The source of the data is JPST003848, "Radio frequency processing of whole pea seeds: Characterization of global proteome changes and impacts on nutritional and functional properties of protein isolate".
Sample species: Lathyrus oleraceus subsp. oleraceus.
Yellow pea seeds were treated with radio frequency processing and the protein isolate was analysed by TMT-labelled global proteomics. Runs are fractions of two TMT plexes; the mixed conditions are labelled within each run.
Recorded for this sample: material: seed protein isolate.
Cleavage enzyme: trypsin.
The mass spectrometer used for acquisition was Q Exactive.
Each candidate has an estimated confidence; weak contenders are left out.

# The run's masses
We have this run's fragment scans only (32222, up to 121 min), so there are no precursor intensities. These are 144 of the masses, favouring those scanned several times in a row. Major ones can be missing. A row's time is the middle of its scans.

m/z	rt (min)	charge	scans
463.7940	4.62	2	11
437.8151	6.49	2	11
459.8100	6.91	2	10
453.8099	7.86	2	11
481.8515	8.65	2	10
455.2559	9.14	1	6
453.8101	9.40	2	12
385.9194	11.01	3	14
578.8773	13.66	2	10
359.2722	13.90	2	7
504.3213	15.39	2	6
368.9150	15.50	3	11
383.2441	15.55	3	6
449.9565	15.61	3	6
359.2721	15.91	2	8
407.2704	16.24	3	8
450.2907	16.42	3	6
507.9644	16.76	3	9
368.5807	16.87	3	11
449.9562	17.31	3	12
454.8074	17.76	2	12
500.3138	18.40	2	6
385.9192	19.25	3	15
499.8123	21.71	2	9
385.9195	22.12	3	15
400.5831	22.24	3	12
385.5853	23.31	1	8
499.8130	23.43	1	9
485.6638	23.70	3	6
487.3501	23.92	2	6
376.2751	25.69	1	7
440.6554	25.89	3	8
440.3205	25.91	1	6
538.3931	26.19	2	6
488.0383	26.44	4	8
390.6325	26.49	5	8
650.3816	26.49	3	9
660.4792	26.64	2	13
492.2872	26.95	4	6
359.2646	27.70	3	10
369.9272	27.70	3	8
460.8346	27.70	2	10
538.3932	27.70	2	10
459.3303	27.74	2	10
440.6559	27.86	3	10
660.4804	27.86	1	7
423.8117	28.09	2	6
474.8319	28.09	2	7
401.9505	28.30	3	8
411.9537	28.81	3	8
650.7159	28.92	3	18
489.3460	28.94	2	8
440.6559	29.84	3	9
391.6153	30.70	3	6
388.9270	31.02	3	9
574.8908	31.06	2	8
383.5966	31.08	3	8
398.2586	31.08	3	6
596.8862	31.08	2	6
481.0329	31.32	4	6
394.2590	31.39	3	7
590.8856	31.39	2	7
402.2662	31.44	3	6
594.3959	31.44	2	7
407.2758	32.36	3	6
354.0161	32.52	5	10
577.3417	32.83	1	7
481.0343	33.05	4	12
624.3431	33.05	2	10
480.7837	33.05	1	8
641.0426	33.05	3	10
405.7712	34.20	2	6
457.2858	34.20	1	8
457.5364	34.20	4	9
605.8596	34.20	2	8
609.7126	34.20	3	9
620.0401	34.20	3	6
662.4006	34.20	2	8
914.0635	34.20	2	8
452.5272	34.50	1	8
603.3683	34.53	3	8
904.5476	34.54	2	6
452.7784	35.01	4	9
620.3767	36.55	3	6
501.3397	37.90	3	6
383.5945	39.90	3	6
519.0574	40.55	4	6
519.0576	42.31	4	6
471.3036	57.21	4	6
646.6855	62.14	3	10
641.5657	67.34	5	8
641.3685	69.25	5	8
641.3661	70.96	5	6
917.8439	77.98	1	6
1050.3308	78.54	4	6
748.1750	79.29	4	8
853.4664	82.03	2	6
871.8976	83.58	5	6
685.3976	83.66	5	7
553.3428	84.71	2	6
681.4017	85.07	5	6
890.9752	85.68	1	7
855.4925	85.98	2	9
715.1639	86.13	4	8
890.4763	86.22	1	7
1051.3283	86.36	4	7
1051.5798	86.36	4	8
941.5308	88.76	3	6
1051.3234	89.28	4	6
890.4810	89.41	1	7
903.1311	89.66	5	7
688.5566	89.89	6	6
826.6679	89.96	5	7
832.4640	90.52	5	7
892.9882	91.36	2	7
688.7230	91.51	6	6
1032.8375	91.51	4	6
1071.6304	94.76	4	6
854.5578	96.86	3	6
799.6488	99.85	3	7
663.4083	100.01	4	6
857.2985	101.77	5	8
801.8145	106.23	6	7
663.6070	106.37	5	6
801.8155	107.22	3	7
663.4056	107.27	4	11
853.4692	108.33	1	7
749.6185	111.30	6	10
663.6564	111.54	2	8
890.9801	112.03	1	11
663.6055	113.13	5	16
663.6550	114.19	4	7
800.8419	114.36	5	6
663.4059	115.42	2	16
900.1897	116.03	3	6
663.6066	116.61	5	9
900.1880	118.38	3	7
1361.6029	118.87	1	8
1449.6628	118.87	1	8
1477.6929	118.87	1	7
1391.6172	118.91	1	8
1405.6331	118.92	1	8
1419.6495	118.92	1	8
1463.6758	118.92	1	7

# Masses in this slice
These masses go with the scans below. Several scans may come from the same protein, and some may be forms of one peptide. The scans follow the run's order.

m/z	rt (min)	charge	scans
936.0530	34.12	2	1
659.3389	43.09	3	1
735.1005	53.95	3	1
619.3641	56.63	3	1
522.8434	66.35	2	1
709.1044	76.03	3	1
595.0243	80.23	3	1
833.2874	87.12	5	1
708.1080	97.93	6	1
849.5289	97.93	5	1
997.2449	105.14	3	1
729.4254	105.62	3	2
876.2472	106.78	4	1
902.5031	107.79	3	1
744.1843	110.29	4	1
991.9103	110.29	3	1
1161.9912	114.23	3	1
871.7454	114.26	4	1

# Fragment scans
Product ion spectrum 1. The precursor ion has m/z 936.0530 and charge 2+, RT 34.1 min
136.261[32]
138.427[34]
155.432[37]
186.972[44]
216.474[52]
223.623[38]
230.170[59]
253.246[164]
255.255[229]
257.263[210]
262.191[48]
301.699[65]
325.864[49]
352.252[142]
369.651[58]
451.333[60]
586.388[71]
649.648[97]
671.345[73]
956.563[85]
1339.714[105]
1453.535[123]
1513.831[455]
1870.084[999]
Matched peaks: no ion series assigned
Peptide matches: unknown

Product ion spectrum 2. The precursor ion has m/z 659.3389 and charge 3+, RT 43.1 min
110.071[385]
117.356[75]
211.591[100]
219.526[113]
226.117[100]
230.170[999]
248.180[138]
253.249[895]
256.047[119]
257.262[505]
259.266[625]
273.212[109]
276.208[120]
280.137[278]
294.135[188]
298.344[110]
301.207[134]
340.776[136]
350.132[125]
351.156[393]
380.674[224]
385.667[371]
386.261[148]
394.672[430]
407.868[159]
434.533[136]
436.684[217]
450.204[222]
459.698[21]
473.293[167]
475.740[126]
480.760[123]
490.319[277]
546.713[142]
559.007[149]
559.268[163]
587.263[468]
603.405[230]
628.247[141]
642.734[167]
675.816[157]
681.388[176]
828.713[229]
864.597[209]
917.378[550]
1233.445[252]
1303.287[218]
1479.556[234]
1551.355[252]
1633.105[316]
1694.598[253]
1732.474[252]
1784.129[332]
Matched peaks:
490.32 → y2 +K[+229.1629]N
603.41 → y3 +I
301.21 → b1 +[+229.1629]-A
450.20 → b2 +C[+45.9877]
587.26 → b3 +H
294.14 → b3^2
351.16 → b4^2 +N
394.67 → b5^2 +S
917.38 → b6 +E
473.29 → y2-17
385.67 → b5-18^2
273.21 → a1
559.27 → a3
110.07 → immonium H
230.17 → cleaved tag
Peptide matches:
1) [+229.1629]-AC[+45.9877]HNSEVEEVIK[+229.1629]N: 90%

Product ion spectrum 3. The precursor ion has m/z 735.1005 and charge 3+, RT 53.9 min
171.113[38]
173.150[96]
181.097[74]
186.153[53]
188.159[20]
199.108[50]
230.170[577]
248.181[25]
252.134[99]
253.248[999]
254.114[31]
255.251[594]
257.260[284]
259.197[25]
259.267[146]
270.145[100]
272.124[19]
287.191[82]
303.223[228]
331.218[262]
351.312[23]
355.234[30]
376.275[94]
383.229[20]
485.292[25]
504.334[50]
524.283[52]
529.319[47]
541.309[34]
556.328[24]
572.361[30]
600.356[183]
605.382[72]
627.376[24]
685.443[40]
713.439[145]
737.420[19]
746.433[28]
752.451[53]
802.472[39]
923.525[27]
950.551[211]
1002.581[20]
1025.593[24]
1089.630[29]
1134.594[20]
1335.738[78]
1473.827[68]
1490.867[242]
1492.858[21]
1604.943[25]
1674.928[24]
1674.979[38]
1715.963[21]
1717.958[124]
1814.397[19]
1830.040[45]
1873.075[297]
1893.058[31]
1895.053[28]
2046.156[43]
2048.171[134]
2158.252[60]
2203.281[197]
Matched peaks:
376.28 → y1 +K(+229.16)
504.33 → y2 +Q
605.38 → y3 +T
752.45 → y4 +F
950.55 → y6 +PT
802.47 → y12^2
1674.98 → y13 +A
1873.08 → y15 +PT
331.22 → b1 +(+229.16)-T
529.32 → b3 +PT
600.36 → b4 +A
713.44 → b5 +L
627.38 → b10^2
1089.63 → y7-17
1473.83 → y11-17
737.42 → y11-17^2
303.22 → a1
572.36 → a4
685.44 → a5
2203.28 → precursor
252.13 → int. PTA-18
254.11 → int. PSS-18
270.15 → int. PTA
272.12 → int. PSS
383.23 → int. PTAL
541.31 → int. PSSLR
230.17 → cleaved tag
Peptide matches:
1) (+229.16)-TPTALPSSLRPTFTQK(+229.16): 99%

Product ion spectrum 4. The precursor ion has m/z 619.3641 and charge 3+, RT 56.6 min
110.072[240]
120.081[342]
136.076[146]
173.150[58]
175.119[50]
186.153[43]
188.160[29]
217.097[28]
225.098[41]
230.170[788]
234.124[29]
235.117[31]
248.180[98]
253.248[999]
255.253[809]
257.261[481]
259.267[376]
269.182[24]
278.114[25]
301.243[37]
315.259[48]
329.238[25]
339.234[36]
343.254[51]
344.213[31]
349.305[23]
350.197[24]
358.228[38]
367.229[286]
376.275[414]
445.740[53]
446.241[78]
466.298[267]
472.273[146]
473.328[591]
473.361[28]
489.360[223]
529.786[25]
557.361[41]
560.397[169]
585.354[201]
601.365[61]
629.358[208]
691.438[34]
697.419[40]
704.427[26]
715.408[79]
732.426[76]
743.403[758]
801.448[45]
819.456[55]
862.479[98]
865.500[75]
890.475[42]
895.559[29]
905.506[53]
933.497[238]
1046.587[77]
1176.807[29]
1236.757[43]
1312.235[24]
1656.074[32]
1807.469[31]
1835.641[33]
Matched peaks:
376.28 → y1 +K(+229.16)
473.33 → y2 +P
697.42 → y4 +SH
358.23 → b1 +(+229.16)-Q
472.27 → b2 +N
585.35 → b3 +L
732.43 → b4 +F
819.46 → b5 +S
933.50 → b6 +N
1046.59 → b7 +L
801.45 → b5-18
557.36 → a3
704.43 → a4
905.51 → a6
110.07 → immonium H
120.08 → immonium F
230.17 → cleaved tag
Peptide matches:
1) (+229.16)-QNLFSNLISHPK(+229.16): 99%
Likely co-fragmented peptide: (+229.16)-HVYNFVSSMALK(+229.16)/3 at m/z 618.68, with b2 466.30, y2 489.36, y3 560.40, b3 629.36, y4 691.44, b4 743.40, y6 865.50, b5 890.48

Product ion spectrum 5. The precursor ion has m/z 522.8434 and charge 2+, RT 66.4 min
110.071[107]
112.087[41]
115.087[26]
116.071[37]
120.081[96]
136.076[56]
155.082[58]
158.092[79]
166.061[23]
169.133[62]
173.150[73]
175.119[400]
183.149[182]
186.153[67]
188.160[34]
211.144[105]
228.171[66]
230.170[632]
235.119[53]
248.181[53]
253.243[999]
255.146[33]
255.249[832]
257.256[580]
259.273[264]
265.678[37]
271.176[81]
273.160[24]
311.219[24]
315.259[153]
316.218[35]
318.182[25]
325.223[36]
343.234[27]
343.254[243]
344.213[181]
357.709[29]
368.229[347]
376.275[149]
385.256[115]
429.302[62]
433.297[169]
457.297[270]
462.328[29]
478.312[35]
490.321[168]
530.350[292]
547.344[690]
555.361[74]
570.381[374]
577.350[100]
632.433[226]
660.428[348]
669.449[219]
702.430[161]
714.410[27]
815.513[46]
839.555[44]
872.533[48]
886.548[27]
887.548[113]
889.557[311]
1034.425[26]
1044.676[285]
Matched peaks:
175.12 → y1 +R
385.26 → y3 +PL
555.36 → y5 +GI
702.43 → y6 +F
343.25 → b1 +(+229.16)-L
490.32 → b2 +F
547.34 → b3 +G
660.43 → b4 +I
158.09 → y1-17
271.18 → y2-17
368.23 → y3-17
315.26 → a1
462.33 → a2
632.43 → a4
1044.68 → precursor
318.18 → int. FGI
112.09 → immonium R-17
120.08 → immonium F
230.17 → cleaved tag
Peptide matches:
1) (+229.16)-LFGIPLR: 95%

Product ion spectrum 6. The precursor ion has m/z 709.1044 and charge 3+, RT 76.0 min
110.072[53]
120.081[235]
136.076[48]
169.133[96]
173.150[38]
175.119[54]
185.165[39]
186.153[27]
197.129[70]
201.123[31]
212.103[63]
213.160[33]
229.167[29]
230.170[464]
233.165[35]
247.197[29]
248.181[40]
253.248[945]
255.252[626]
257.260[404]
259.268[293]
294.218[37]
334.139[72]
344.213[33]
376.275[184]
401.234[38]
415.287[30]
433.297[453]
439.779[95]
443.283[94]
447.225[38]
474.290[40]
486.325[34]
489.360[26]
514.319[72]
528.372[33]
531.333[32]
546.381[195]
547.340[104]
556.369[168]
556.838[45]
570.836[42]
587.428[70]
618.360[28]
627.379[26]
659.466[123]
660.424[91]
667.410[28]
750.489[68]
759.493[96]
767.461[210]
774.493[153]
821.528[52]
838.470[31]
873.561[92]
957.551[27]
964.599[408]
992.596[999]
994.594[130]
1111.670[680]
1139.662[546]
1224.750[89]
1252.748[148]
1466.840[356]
Matched peaks:
376.28 → y1 +K(+229.16)
433.30 → y2 +G
546.38 → y3 +L
659.47 → y4 +L
774.49 → y5 +D
873.56 → y6 +V
587.43 → b1 +(+229.16)-K(+229.16)
294.22 → b1^2
750.49 → b2 +Y
821.53 → b3 +A
439.78 → b4^2 +G
992.60 → b5 +N
1139.66 → b6 +F
1252.75 → b7 +I
1466.84 → b9 +VD
415.29 → y2-18
528.37 → y3-18
618.36 → b7-17^2
667.41 → b8-18^2
964.60 → a5
1111.67 → a6
1224.75 → a7
120.08 → immonium F
136.08 → immonium Y
230.17 → cleaved tag
Peptide matches:
1) (+229.16)-K(+229.16)YAGNFIVDLLGK(+229.16): 99%

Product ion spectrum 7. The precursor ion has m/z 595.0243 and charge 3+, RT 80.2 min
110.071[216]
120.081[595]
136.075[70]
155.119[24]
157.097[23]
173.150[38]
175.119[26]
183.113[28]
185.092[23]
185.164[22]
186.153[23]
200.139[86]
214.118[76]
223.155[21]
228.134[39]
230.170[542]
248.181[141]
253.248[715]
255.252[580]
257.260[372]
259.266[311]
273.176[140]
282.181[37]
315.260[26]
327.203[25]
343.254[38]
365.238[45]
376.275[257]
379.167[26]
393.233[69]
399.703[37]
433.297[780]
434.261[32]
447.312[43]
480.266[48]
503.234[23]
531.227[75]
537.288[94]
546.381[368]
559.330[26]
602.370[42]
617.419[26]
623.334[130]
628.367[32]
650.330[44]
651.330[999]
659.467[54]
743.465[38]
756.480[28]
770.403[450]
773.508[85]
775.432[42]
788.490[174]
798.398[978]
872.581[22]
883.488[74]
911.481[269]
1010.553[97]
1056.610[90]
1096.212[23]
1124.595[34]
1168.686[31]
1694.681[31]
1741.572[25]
Matched peaks:
376.28 → y1 +K(+229.16)
433.30 → y2 +G
546.38 → y3 +L
659.47 → y4 +L
773.51 → y5 +N
872.58 → y6 +V
393.23 → b1 +(+229.16)-Y
480.27 → b2 +S
537.29 → b3 +G
651.33 → b4 +N
798.40 → b5 +F
911.48 → b6 +I
1010.55 → b7 +V
1124.60 → b8 +N
756.48 → y5-17
365.24 → a1
623.33 → a4
770.40 → a5
883.49 → a6
200.14 → int. NL-28
214.12 → int. VN
228.13 → int. NL
327.20 → int. IVN
120.08 → immonium F
136.08 → immonium Y
230.17 → cleaved tag
Peptide matches:
1) (+229.16)-YSGNFIVNLLGK(+229.16): 99%

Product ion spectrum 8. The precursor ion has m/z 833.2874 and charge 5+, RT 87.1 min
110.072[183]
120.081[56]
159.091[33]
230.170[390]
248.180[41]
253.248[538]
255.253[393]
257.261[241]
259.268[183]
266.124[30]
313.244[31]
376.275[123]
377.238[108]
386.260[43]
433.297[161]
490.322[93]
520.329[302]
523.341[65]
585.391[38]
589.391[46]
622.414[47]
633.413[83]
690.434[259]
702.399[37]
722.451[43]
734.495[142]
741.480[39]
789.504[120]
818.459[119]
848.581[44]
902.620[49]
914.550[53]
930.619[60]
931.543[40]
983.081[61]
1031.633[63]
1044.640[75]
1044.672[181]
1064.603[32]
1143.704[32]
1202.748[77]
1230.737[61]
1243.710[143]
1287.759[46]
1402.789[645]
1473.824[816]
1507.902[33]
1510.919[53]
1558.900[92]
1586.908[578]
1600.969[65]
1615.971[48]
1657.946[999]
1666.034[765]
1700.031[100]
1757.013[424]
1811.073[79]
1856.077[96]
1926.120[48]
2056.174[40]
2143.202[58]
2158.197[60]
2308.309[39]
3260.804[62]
Matched peaks:
376.28 → y1 +K(+229.16)
433.30 → y2 +G
520.33 → y3 +S
633.41 → y4 +I
690.43 → y5 +G
789.50 → y6 +V
1031.63 → y8 +EI
1243.71 → y10 +PD
1600.97 → y11 +K(+229.16)
1700.03 → y12 +V
914.55 → y13^2 +Q
983.08 → y14^2 +H
377.24 → b1 +(+229.16)-F
734.50 → b2 +K(+229.16)
930.62 → b4 +PV
1230.74 → b6 +NW
1287.76 → b7 +G
1402.79 → b8 +D
1473.82 → b9 +A
1586.91 → b10 +L
1657.95 → b11 +A
1757.01 → b12 +V
1856.08 → b13 +V
2056.17 → b15 +AE
3260.80 → b24
1811.07 → y13-17
902.62 → a4
1202.75 → a6
266.12 → int. HQ
585.39 → int. QVK(+229.16)
722.45 → int. HQVK(+229.16)
110.07 → immonium H
120.08 → immonium F
159.09 → immonium W
230.17 → cleaved tag
Peptide matches:
1) (+229.16)-FK(+229.16)PVNWGDALAVVAEAAHQVK(+229.16)PDEIVGISGK(+229.16): 99%
Likely co-fragmented peptide: (+229.16)-FLVNDILVFK(+229.16)/2 at m/z 833.52, with b2 490.32, y2 523.34, b3 589.39, y3 622.41, b5 818.46, y5 848.58, b6 931.54, b8 1143.70

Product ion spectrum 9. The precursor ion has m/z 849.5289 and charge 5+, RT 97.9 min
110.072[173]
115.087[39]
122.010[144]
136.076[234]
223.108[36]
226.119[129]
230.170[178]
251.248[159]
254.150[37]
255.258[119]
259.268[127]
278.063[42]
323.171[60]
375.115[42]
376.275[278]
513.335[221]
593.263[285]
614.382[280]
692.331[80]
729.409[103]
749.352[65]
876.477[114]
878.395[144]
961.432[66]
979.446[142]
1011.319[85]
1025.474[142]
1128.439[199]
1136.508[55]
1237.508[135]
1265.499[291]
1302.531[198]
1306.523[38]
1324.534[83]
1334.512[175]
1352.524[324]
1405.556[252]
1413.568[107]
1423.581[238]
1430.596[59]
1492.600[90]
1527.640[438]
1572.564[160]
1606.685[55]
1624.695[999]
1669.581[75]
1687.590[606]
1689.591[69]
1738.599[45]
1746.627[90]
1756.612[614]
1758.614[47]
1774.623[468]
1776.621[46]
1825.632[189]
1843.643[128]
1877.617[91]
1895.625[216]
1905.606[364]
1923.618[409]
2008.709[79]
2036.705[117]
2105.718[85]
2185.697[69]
Matched peaks:
376.28 → y1 +K[+229.1629]
513.34 → y2 +H
614.38 → y3 +T
729.41 → y4 +D
876.48 → y5 +F
1025.47 → y6 +C[+45.9877]
1302.53 → y8 +C[+45.9877]Q
1430.60 → y9 +Q
1527.64 → y10 +P
1624.70 → y11 +P
593.26 → b3 +[+229.1629]-C[+45.9877]VD
692.33 → b4 +V
749.35 → b5 +G
878.40 → b6 +E
979.45 → b7 +T
1128.44 → b8 +C[+45.9877]
1265.50 → b9 +H
1352.52 → b10 +S
1572.56 → b12 +AC[+45.9877]
1687.59 → b13 +D
1774.62 → b14 +S
1923.62 → b15 +C[+45.9877]
2036.71 → b16 +I
2185.70 → b17 +C[+45.9877]
1136.51 → y7-17
1413.57 → y9-17
1606.69 → y11-18
961.43 → b7-18
1334.51 → b10-18
1405.56 → b11-18
1669.58 → b13-18
1756.61 → b14-18
1905.61 → b15-18
1237.51 → a9
1324.53 → a10
1746.63 → a14
1895.63 → a15
2008.71 → a16
226.12 → int. PQ
278.06 → int. QC[+45.9877]
323.17 → int. PPQ
375.12 → int. PQC[+45.9877]
110.07 → immonium H
136.08 → immonium Y
230.17 → cleaved tag
Peptide matches:
1) [+229.1629]-C[+45.9877]VDVGETC[+45.9877]HSAC[+45.9877]DSC[+45.9877]IC[+45.9877]ALSYPPQC[+45.9877]QC[+45.9877]FDTHK[+229.1629]: 90%

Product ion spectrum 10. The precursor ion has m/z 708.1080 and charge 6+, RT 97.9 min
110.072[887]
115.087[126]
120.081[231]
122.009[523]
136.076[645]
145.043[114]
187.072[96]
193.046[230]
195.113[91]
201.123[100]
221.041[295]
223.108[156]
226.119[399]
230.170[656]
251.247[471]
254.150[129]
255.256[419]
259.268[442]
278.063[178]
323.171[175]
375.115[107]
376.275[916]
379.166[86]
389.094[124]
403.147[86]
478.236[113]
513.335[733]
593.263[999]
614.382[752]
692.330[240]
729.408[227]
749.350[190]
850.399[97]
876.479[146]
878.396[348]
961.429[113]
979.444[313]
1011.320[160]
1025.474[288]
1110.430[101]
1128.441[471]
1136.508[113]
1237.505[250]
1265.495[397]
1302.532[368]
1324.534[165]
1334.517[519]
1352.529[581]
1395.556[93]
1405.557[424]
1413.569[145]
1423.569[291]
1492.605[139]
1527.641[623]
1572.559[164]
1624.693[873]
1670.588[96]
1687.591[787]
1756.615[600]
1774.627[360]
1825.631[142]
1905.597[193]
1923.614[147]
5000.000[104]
The same neutral mass as scan 9, at another charge and at about the same time. The peaks in common include scan 9's y2, y3, y4, y5, y6, y8, y10 and y11.
Matched peaks:
376.28 → y1 +K[+229.1629]
513.34 → y2 +H
614.38 → y3 +T
729.41 → y4 +D
876.48 → y5 +F
1025.47 → y6 +C[+45.9877]
1302.53 → y8 +C[+45.9877]Q
1527.64 → y10 +PQ
1624.69 → y11 +P
379.17 → b1 +[+229.1629]-C[+45.9877]
478.24 → b2 +V
593.26 → b3 +D
692.33 → b4 +V
749.35 → b5 +G
878.40 → b6 +E
979.44 → b7 +T
1128.44 → b8 +C[+45.9877]
1265.50 → b9 +H
1352.53 → b10 +S
1423.57 → b11 +A
1572.56 → b12 +C[+45.9877]
1687.59 → b13 +D
1774.63 → b14 +S
1923.61 → b15 +C[+45.9877]
1136.51 → y7-17
1413.57 → y9-17
961.43 → b7-18
1110.43 → b8-18
1334.52 → b10-18
1405.56 → b11-18
1756.62 → b14-18
1905.60 → b15-18
850.40 → a6
1237.51 → a9
1324.53 → a10
187.07 → int. GE
193.05 → int. AC[+45.9877]-28
195.11 → int. PP
201.12 → int. LS
221.04 → int. AC[+45.9877]
226.12 → int. PQ
278.06 → int. QC[+45.9877]
323.17 → int. PPQ
375.12 → int. PQC[+45.9877]
110.07 → immonium H
120.08 → immonium F
136.08 → immonium Y
230.17 → cleaved tag
Peptide matches:
1) [+229.1629]-C[+45.9877]VDVGETC[+45.9877]HSAC[+45.9877]DSC[+45.9877]IC[+45.9877]ALSYPPQC[+45.9877]QC[+45.9877]FDTHK[+229.1629]: 90%

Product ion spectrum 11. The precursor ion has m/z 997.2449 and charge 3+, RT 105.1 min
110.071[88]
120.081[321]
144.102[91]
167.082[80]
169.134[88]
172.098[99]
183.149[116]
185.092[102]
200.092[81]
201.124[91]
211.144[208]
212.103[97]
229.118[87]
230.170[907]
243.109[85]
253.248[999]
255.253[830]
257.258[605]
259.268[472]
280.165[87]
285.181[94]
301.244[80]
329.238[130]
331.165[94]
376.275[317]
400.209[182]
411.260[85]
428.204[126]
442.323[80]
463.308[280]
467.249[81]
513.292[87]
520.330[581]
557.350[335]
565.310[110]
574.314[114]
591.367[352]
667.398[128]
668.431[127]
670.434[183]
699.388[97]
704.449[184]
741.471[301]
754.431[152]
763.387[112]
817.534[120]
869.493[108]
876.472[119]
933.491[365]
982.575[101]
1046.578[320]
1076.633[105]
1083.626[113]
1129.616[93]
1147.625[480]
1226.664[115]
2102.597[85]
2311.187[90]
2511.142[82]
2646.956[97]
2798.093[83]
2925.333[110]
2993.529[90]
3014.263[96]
Matched peaks:
376.28 → y1 +K(+229.16)
463.31 → y2 +S
520.33 → y3 +G
591.37 → y4 +A
704.45 → y5 +L
817.53 → y6 +L
1076.63 → y8 +MQ
763.39 → b5
876.47 → b6 +L
933.49 → b7 +G
1046.58 → b8 +I
1147.63 → b9 +T
699.39 → b5-64
869.49 → b7-64
982.58 → b8-64
1083.63 → b9-64
1129.62 → b9-18
1226.66 → b10-18
411.26 → int. TPIV
230.17 → cleaved tag
Peptide matches:
1) (+229.16)-GTVM(+15.99)ELGITPIVTSGLVMQLLAGSK(+229.16): 99%

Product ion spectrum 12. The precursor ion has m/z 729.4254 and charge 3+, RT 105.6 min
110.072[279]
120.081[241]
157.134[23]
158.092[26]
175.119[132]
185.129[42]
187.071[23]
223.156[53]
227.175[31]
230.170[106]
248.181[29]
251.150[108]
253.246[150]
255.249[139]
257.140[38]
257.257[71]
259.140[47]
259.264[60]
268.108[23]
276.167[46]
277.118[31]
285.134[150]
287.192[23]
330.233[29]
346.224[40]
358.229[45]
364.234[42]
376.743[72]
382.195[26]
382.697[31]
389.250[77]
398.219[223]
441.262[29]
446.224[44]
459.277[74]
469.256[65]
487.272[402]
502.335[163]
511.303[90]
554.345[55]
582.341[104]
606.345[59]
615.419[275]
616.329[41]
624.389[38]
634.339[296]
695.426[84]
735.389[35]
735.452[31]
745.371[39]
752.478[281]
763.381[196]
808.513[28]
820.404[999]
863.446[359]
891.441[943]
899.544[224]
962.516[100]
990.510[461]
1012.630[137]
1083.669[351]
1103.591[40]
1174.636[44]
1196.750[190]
Matched peaks:
175.12 → y1 +R
276.17 → y2 +T
389.25 → y3 +I
502.34 → y4 +L
615.42 → y5 +L
752.48 → y6 +H
376.74 → y6^2
899.54 → y7 +F
1012.63 → y8 +L
1083.67 → y9 +A
1196.75 → y10 +I
287.19 → b1 +(+229.16)-G
358.23 → b2 +A
487.27 → b3 +E
634.34 → b4 +F
763.38 → b5 +E
820.40 → b6 +G
891.44 → b7 +A
990.51 → b8 +V
1103.59 → b9 +I
1174.64 → b10 +A
158.09 → y1-17
259.14 → y2-17
735.45 → y6-17
469.26 → b3-18
616.33 → b4-18
745.37 → b5-18
330.23 → a2
459.28 → a3
606.35 → a4
735.39 → a5
863.45 → a7
962.52 → a8
157.13 → int. IA-28
185.13 → int. IA
187.07 → int. EG
223.16 → int. HL-28
227.18 → int. LL
251.15 → int. HL
257.14 → int. FH-28
277.12 → int. EF
285.13 → int. FH
364.23 → int. HLL
398.22 → int. LFH
511.30 → int. LFHL
110.07 → immonium H
120.08 → immonium F
230.17 → cleaved tag
Peptide matches:
1) (+229.16)-GAEFEGAVIALFHLLITR: 99%

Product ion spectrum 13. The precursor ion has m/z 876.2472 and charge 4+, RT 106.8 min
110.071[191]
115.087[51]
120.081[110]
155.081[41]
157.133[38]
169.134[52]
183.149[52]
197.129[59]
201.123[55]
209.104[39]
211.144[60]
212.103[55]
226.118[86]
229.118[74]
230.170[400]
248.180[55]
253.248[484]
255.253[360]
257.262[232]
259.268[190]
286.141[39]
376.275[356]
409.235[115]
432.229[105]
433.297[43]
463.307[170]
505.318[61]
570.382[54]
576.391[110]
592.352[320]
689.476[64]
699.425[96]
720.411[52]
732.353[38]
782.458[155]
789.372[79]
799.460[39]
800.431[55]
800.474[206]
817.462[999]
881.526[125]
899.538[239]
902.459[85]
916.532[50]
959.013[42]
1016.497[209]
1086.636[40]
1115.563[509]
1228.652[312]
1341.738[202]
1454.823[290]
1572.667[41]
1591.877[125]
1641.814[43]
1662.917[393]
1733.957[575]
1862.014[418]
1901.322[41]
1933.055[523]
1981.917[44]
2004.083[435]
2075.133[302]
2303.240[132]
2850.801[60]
Matched peaks:
376.28 → y1 +K(+229.16)
505.32 → y2 +E
592.35 → y3 +S
720.41 → y4 +Q
817.46 → y5 +P
409.24 → y5^2
916.53 → y6 +V
1086.64 → y8 +GL
432.23 → b2 +(+229.16)-SD
732.35 → b4 +WN
789.37 → b5 +G
902.46 → b6 +L
1016.50 → b7 +N
1115.56 → b8 +V
1228.65 → b9 +L
1341.74 → b10 +L
1454.82 → b11 +L
1591.88 → b12 +H
1662.92 → b13 +A
1733.96 → b14 +A
1862.01 → b15 +Q
1933.06 → b16 +A
2004.08 → b17 +A
2075.13 → b18 +A
2303.24 → b20 +LD
799.46 → y5-18
800.43 → y5-17
169.13 → int. VP-28
197.13 → int. VP
201.12 → int. LD-28
209.10 → int. HA
226.12 → int. PQ
229.12 → int. LD
286.14 → int. DLG
110.07 → immonium H
230.17 → cleaved tag
Peptide matches:
1) (+229.16)-SDWNGLNVLLLHAAQAAALDLGLVPQSEK(+229.16): 99%

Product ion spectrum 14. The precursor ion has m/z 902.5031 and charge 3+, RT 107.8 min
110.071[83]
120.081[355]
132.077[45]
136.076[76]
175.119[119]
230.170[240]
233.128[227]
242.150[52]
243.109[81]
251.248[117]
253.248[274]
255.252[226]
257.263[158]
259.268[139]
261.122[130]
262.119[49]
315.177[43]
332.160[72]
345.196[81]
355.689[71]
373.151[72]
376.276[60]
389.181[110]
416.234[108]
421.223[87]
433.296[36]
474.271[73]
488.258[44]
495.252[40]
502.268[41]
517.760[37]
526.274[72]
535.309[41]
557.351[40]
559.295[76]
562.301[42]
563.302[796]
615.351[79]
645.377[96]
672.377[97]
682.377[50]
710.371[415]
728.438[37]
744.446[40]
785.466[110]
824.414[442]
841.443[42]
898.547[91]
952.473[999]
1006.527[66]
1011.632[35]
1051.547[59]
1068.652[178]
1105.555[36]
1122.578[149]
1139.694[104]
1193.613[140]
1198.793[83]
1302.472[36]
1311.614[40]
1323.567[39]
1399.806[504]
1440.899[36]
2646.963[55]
Matched peaks:
175.12 → y1 +R
488.26 → y4 +NAQ
559.30 → y5 +A
672.38 → y6 +L
785.47 → y7 +L
898.55 → y8 +L
1011.63 → y9 +L
1068.65 → y10 +G
1139.69 → y11 +A
1399.81 → y13 +PY
345.20 → b1 +(+229.16)-D
416.23 → b2 +A
563.30 → b3 +F
710.37 → b4 +F
824.41 → b5 +N
952.47 → b6 +Q
1051.55 → b7 +V
1122.58 → b8 +A
1193.61 → b9 +A
1105.56 → b8-17
535.31 → a3
682.38 → a4
233.13 → int. PY-28
242.15 → int. VAA
243.11 → int. NQ
261.12 → int. PY
262.12 → int. FN
332.16 → int. PYA
389.18 → int. PYAG
502.27 → int. PYAGL
615.35 → int. PYAGLL
120.08 → immonium F
136.08 → immonium Y
230.17 → cleaved tag
Peptide matches:
1) (+229.16)-DAFFNQVAALPYAGLLLLANAQR: 99%

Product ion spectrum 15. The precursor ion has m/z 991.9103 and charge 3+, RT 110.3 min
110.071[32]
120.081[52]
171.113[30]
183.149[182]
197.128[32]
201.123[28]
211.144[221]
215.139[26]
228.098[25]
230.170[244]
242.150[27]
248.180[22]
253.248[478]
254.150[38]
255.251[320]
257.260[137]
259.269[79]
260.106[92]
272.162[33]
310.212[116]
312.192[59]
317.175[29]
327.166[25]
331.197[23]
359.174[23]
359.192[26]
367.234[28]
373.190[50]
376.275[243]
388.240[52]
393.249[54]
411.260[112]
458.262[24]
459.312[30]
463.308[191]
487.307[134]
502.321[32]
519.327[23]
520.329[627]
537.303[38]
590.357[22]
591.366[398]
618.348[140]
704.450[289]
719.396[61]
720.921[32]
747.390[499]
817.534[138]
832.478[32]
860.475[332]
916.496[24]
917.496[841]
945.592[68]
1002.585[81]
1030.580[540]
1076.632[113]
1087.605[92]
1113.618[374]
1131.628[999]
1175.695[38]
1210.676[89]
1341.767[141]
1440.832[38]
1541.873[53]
Relative to scan 11, the neutral mass is about 16.00 Da lighter. Recurring here: that scan's y1, y2, y3, y4, y5, y6 and y8. Moved by the same mass: that scan's b5 to 747.39, b6 to 860.48, b7 to 917.50, b8 to 1030.58, b9 to 1131.63.
Matched peaks:
376.28 → y1 +K(+229.16)
463.31 → y2 +S
520.33 → y3 +G
591.37 → y4 +A
704.45 → y5 +L
817.53 → y6 +L
945.59 → y7 +Q
1076.63 → y8 +M
1175.70 → y9 +V
388.24 → b2 +(+229.16)-GT
487.31 → b3 +V
618.35 → b4 +M
747.39 → b5 +E
860.48 → b6 +L
917.50 → b7 +G
1030.58 → b8 +I
1131.63 → b9 +T
1341.77 → b11 +PI
1440.83 → b12 +V
1541.87 → b13 +T
502.32 → y3-18
1113.62 → b9-18
1210.68 → b10-18
459.31 → a3
590.36 → a4
719.40 → a5
832.48 → a6
1002.59 → a8
171.11 → int. LG
183.15 → int. PI-28
197.13 → int. IT-18
201.12 → int. TV
211.14 → int. PI
215.14 → int. IT
242.15 → int. QL
254.15 → int. GIT-18
260.11 → int. MQ
272.16 → int. GIT
310.21 → int. PIV
312.19 → int. ITP
359.17 → int. VMQ
359.19 → int. TSGL
373.19 → int. MQL
411.26 → int. TPIV
230.17 → cleaved tag
Peptide matches:
1) (+229.16)-GTVMELGITPIVTSGLVMQLLAGSK(+229.16): 99%

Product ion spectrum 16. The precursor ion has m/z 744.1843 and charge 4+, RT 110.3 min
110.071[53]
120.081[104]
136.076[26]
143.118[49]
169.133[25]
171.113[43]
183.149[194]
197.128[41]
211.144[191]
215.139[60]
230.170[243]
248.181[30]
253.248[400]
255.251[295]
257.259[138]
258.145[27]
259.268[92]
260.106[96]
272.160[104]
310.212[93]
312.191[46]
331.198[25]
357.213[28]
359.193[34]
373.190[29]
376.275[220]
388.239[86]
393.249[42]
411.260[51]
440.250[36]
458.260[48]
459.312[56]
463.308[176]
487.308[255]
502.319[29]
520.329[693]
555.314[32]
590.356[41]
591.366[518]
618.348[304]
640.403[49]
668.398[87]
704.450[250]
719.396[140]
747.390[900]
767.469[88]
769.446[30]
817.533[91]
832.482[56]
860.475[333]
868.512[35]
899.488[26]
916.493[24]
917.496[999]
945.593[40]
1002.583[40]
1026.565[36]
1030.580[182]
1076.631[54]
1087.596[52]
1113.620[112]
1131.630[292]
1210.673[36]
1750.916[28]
The same neutral mass as scan 15, in a different charge state and at about the same time. Shared peaks include scan 15's y1, y2, y3, y4, y5, y6, y7 and y8.
Matched peaks:
376.28 → y1 +K(+229.16)
463.31 → y2 +S
520.33 → y3 +G
591.37 → y4 +A
704.45 → y5 +L
817.53 → y6 +L
945.59 → y7 +Q
1076.63 → y8 +M
388.24 → b2 +(+229.16)-GT
487.31 → b3 +V
618.35 → b4 +M
747.39 → b5 +E
860.48 → b6 +L
917.50 → b7 +G
1030.58 → b8 +I
1131.63 → b9 +T
502.32 → y3-18
899.49 → b7-18
1113.62 → b9-18
1210.67 → b10-18
459.31 → a3
590.36 → a4
719.40 → a5
832.48 → a6
1002.58 → a8
143.12 → int. LG-28
171.11 → int. LG
183.15 → int. PI-28
197.13 → int. IT-18
211.14 → int. PI
215.14 → int. IT
258.15 → int. SGL
260.11 → int. MQ
272.16 → int. GIT
310.21 → int. PIV
312.19 → int. ITP
357.21 → int. SGLV
359.19 → int. TSGL
373.19 → int. MQL
411.26 → int. TPIV
555.31 → int. PIVTSG
230.17 → cleaved tag
Peptide matches:
1) (+229.16)-GTVMELGITPIVTSGLVMQLLAGSK(+229.16): 99%

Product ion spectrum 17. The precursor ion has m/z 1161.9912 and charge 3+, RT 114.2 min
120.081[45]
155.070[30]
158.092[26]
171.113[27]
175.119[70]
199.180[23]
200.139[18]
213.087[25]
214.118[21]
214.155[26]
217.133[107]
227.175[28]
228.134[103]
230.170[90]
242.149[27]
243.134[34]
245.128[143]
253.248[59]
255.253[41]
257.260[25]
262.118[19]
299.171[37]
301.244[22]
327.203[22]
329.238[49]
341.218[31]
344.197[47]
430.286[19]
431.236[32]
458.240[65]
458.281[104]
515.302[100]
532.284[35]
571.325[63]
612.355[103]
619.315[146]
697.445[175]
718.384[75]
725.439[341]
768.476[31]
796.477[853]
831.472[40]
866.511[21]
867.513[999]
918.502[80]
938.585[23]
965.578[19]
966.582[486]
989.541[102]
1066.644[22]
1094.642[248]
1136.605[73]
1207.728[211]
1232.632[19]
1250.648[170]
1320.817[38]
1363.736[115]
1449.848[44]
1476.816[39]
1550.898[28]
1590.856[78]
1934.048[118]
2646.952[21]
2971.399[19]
Matched peaks:
175.12 → y1 +R
431.24 → y4 +NAA
532.28 → y5 +T
619.32 → y6 +S
718.38 → y7 +V
831.47 → y8 +L
918.50 → y9 +S
989.54 → y10 +A
1136.61 → y11 +F
1250.65 → y12 +N
1363.74 → y13 +I
1476.82 → y14 +L
1590.86 → y15 +N
1934.05 → y18 +PFV
329.24 → b1 +(+229.16)-V
458.28 → b2 +E
515.30 → b3 +G
612.36 → b4 +P
725.44 → b5 +I
796.48 → b6 +A
867.51 → b7 +A
966.58 → b8 +V
1094.64 → b9 +Q
1207.73 → b10 +L
1320.82 → b11 +L
1449.85 → b12 +E
1550.90 → b13 +T
158.09 → y1-17
1232.63 → y12-18
301.24 → a1
430.29 → a2
697.45 → a5
768.48 → a6
938.59 → a8
1066.64 → a9
171.11 → int. AV
199.18 → int. LL-28
200.14 → int. VQ-28
214.12 → int. VN
214.16 → int. QL-28
217.13 → int. PF-28
227.18 → int. LL
228.13 → int. VQ
242.15 → int. QL
243.13 → int. LE
245.13 → int. PF
262.12 → int. NF
299.17 → int. AVQ
327.20 → int. VNL
341.22 → int. VQL
344.20 → int. PFV
458.24 → int. PFVN
571.33 → int. PFVNL
120.08 → immonium F
230.17 → cleaved tag
Peptide matches:
1) (+229.16)-VEGPIAAVQLLETPFVNLINFASLVSTNAAR: 99%

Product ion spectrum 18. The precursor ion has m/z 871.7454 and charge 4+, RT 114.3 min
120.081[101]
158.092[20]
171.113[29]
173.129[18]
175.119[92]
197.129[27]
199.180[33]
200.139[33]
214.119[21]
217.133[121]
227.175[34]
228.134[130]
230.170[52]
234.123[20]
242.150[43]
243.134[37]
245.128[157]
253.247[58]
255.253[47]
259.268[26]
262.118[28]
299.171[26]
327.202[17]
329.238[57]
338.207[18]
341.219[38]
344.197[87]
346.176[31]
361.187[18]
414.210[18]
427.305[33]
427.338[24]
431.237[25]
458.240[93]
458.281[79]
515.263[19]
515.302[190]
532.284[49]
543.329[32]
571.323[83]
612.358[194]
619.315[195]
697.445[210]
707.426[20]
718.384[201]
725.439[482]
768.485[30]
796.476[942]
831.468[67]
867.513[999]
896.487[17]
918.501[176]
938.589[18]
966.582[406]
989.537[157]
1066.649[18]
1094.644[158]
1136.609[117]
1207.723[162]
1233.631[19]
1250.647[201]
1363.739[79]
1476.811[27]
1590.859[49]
The same neutral mass as scan 17, in a different charge state and at about the same time. Recurring here: that scan's y8, y9, y10, y11, y12, y13, y14 and y15.
Matched peaks:
175.12 → y1 +R
431.24 → y4 +NAA
532.28 → y5 +T
619.32 → y6 +S
718.38 → y7 +V
831.47 → y8 +L
918.50 → y9 +S
989.54 → y10 +A
1136.61 → y11 +F
1250.65 → y12 +N
1363.74 → y13 +I
1476.81 → y14 +L
1590.86 → y15 +N
329.24 → b1 +(+229.16)-V
458.28 → b2 +E
515.30 → b3 +G
612.36 → b4 +P
725.44 → b5 +I
796.48 → b6 +A
867.51 → b7 +A
966.58 → b8 +V
1094.64 → b9 +Q
1207.72 → b10 +L
158.09 → y1-17
414.21 → y4-17
1233.63 → y12-17
707.43 → b5-18
697.45 → a5
768.49 → a6
938.59 → a8
1066.65 → a9
171.11 → int. AV
199.18 → int. LL-28
200.14 → int. VQ-28
214.12 → int. VN
217.13 → int. PF-28
227.18 → int. LL
228.13 → int. VQ
234.12 → int. NF-28
242.15 → int. QL
243.13 → int. LE
245.13 → int. PF
262.12 → int. NF
299.17 → int. AVQ
327.20 → int. VNL
341.22 → int. VQL
344.20 → int. PFV
346.18 → int. TPF
361.19 → int. FVN
458.24 → int. PFVN
571.32 → int. PFVNL
120.08 → immonium F
230.17 → cleaved tag
Peptide matches:
1) (+229.16)-VEGPIAAVQLLETPFVNLINFASLVSTNAAR: 99%

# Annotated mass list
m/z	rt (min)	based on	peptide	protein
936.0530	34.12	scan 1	unlabelled	-
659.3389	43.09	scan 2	[+229.1629]-AC[+45.9877]HNSEVEEVIK[+229.1629]N	TI572 (or a close relative)
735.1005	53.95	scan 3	(+229.16)-TPTALPSSLRPTFTQK(+229.16)	NADH dehydrogenase [ubiquinone] iron-sulfur protein 1, mitochondrial (A0A9D4WSZ6)
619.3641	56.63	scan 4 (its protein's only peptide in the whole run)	(+229.16)-QNLFSNLISHPK(+229.16)	protein-serine/threonine phosphatase (A0A9D5A191) (rests on one peptide)
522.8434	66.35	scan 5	(+229.16)-LFGIPLR	Nicotinate phosphoribosyltransferase (A0A9D4XFS7)
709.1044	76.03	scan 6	(+229.16)-K(+229.16)YAGNFIVDLLGK(+229.16)	Protein transport protein Sec61 subunit alpha (A0A9D4XHE8)
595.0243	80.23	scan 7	(+229.16)-YSGNFIVNLLGK(+229.16)	a variant or close relative of Protein transport protein Sec61 subunit alpha (A0A9D4XHE8)
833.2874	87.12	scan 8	(+229.16)-FK(+229.16)PVNWGDALAVVAEAAHQVK(+229.16)PDEIVGISGK(+229.16)	NADH dehydrogenase [ubiquinone] iron-sulfur protein 1, mitochondrial (A0A9D4WSZ6)
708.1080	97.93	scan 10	[+229.1629]-C[+45.9877]VDVGETC[+45.9877]HSAC[+45.9877]DSC[+45.9877]IC[+45.9877]ALSYPPQC[+45.9877]QC[+45.9877]FDTHK[+229.1629]	TI572
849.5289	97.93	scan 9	[+229.1629]-C[+45.9877]VDVGETC[+45.9877]HSAC[+45.9877]DSC[+45.9877]IC[+45.9877]ALSYPPQC[+45.9877]QC[+45.9877]FDTHK[+229.1629]	TI572
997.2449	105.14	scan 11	(+229.16)-GTVM(+15.99)ELGITPIVTSGLVMQLLAGSK(+229.16)	Protein transport protein Sec61 subunit alpha (A0A9D4XHE8)
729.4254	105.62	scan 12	(+229.16)-GAEFEGAVIALFHLLITR	Protein transport protein Sec61 subunit alpha (A0A9D4XHE8)
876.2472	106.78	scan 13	(+229.16)-SDWNGLNVLLLHAAQAAALDLGLVPQSEK(+229.16)	NADH dehydrogenase [ubiquinone] iron-sulfur protein 1, mitochondrial (A0A9D4WSZ6)
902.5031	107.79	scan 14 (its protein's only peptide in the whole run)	(+229.16)-DAFFNQVAALPYAGLLLLANAQR	Enhancer of mRNA-decapping protein 4 WD40 repeat region domain-containing protein (A0A9D5AIR0) (rests on one peptide)
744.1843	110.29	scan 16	(+229.16)-GTVMELGITPIVTSGLVMQLLAGSK(+229.16)	Protein transport protein Sec61 subunit alpha (A0A9D4XHE8)
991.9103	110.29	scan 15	(+229.16)-GTVMELGITPIVTSGLVMQLLAGSK(+229.16)	Protein transport protein Sec61 subunit alpha (A0A9D4XHE8)
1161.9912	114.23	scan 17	(+229.16)-VEGPIAAVQLLETPFVNLINFASLVSTNAAR	Nicotinate phosphoribosyltransferase (A0A9D4XFS7)
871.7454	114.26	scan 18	(+229.16)-VEGPIAAVQLLETPFVNLINFASLVSTNAAR	Nicotinate phosphoribosyltransferase (A0A9D4XFS7)

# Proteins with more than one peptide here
- Scans 2, 9 and 10: 2 peptides of Seed trypsin/chymotrypsin inhibitor TI5-72 (TI572, Q41066). These scans cover residues 66-97 and 102-114 of its 114 residues. 1 of the peptides could also come from a close relative.
- Scans 3, 8 and 13: 3 peptides of NADH dehydrogenase [ubiquinone] iron-sulfur protein 1, mitochondrial (KIW84_053522, A0A9D4WSZ6). These scans cover residues 358-388, 547-575 and 696-711 of its 747 residues.
- Scans 5, 17 and 18: 2 peptides of Nicotinate phosphoribosyltransferase (KIW84_042641, A0A9D4XFS7). These scans cover residues 136-166 and 214-220 of its 557 residues.
- Scans 6, 7, 11, 12, 15 and 16: 4 peptides of Protein transport protein Sec61 subunit alpha (KIW84_044095, A0A9D4XHE8) or of its close relatives.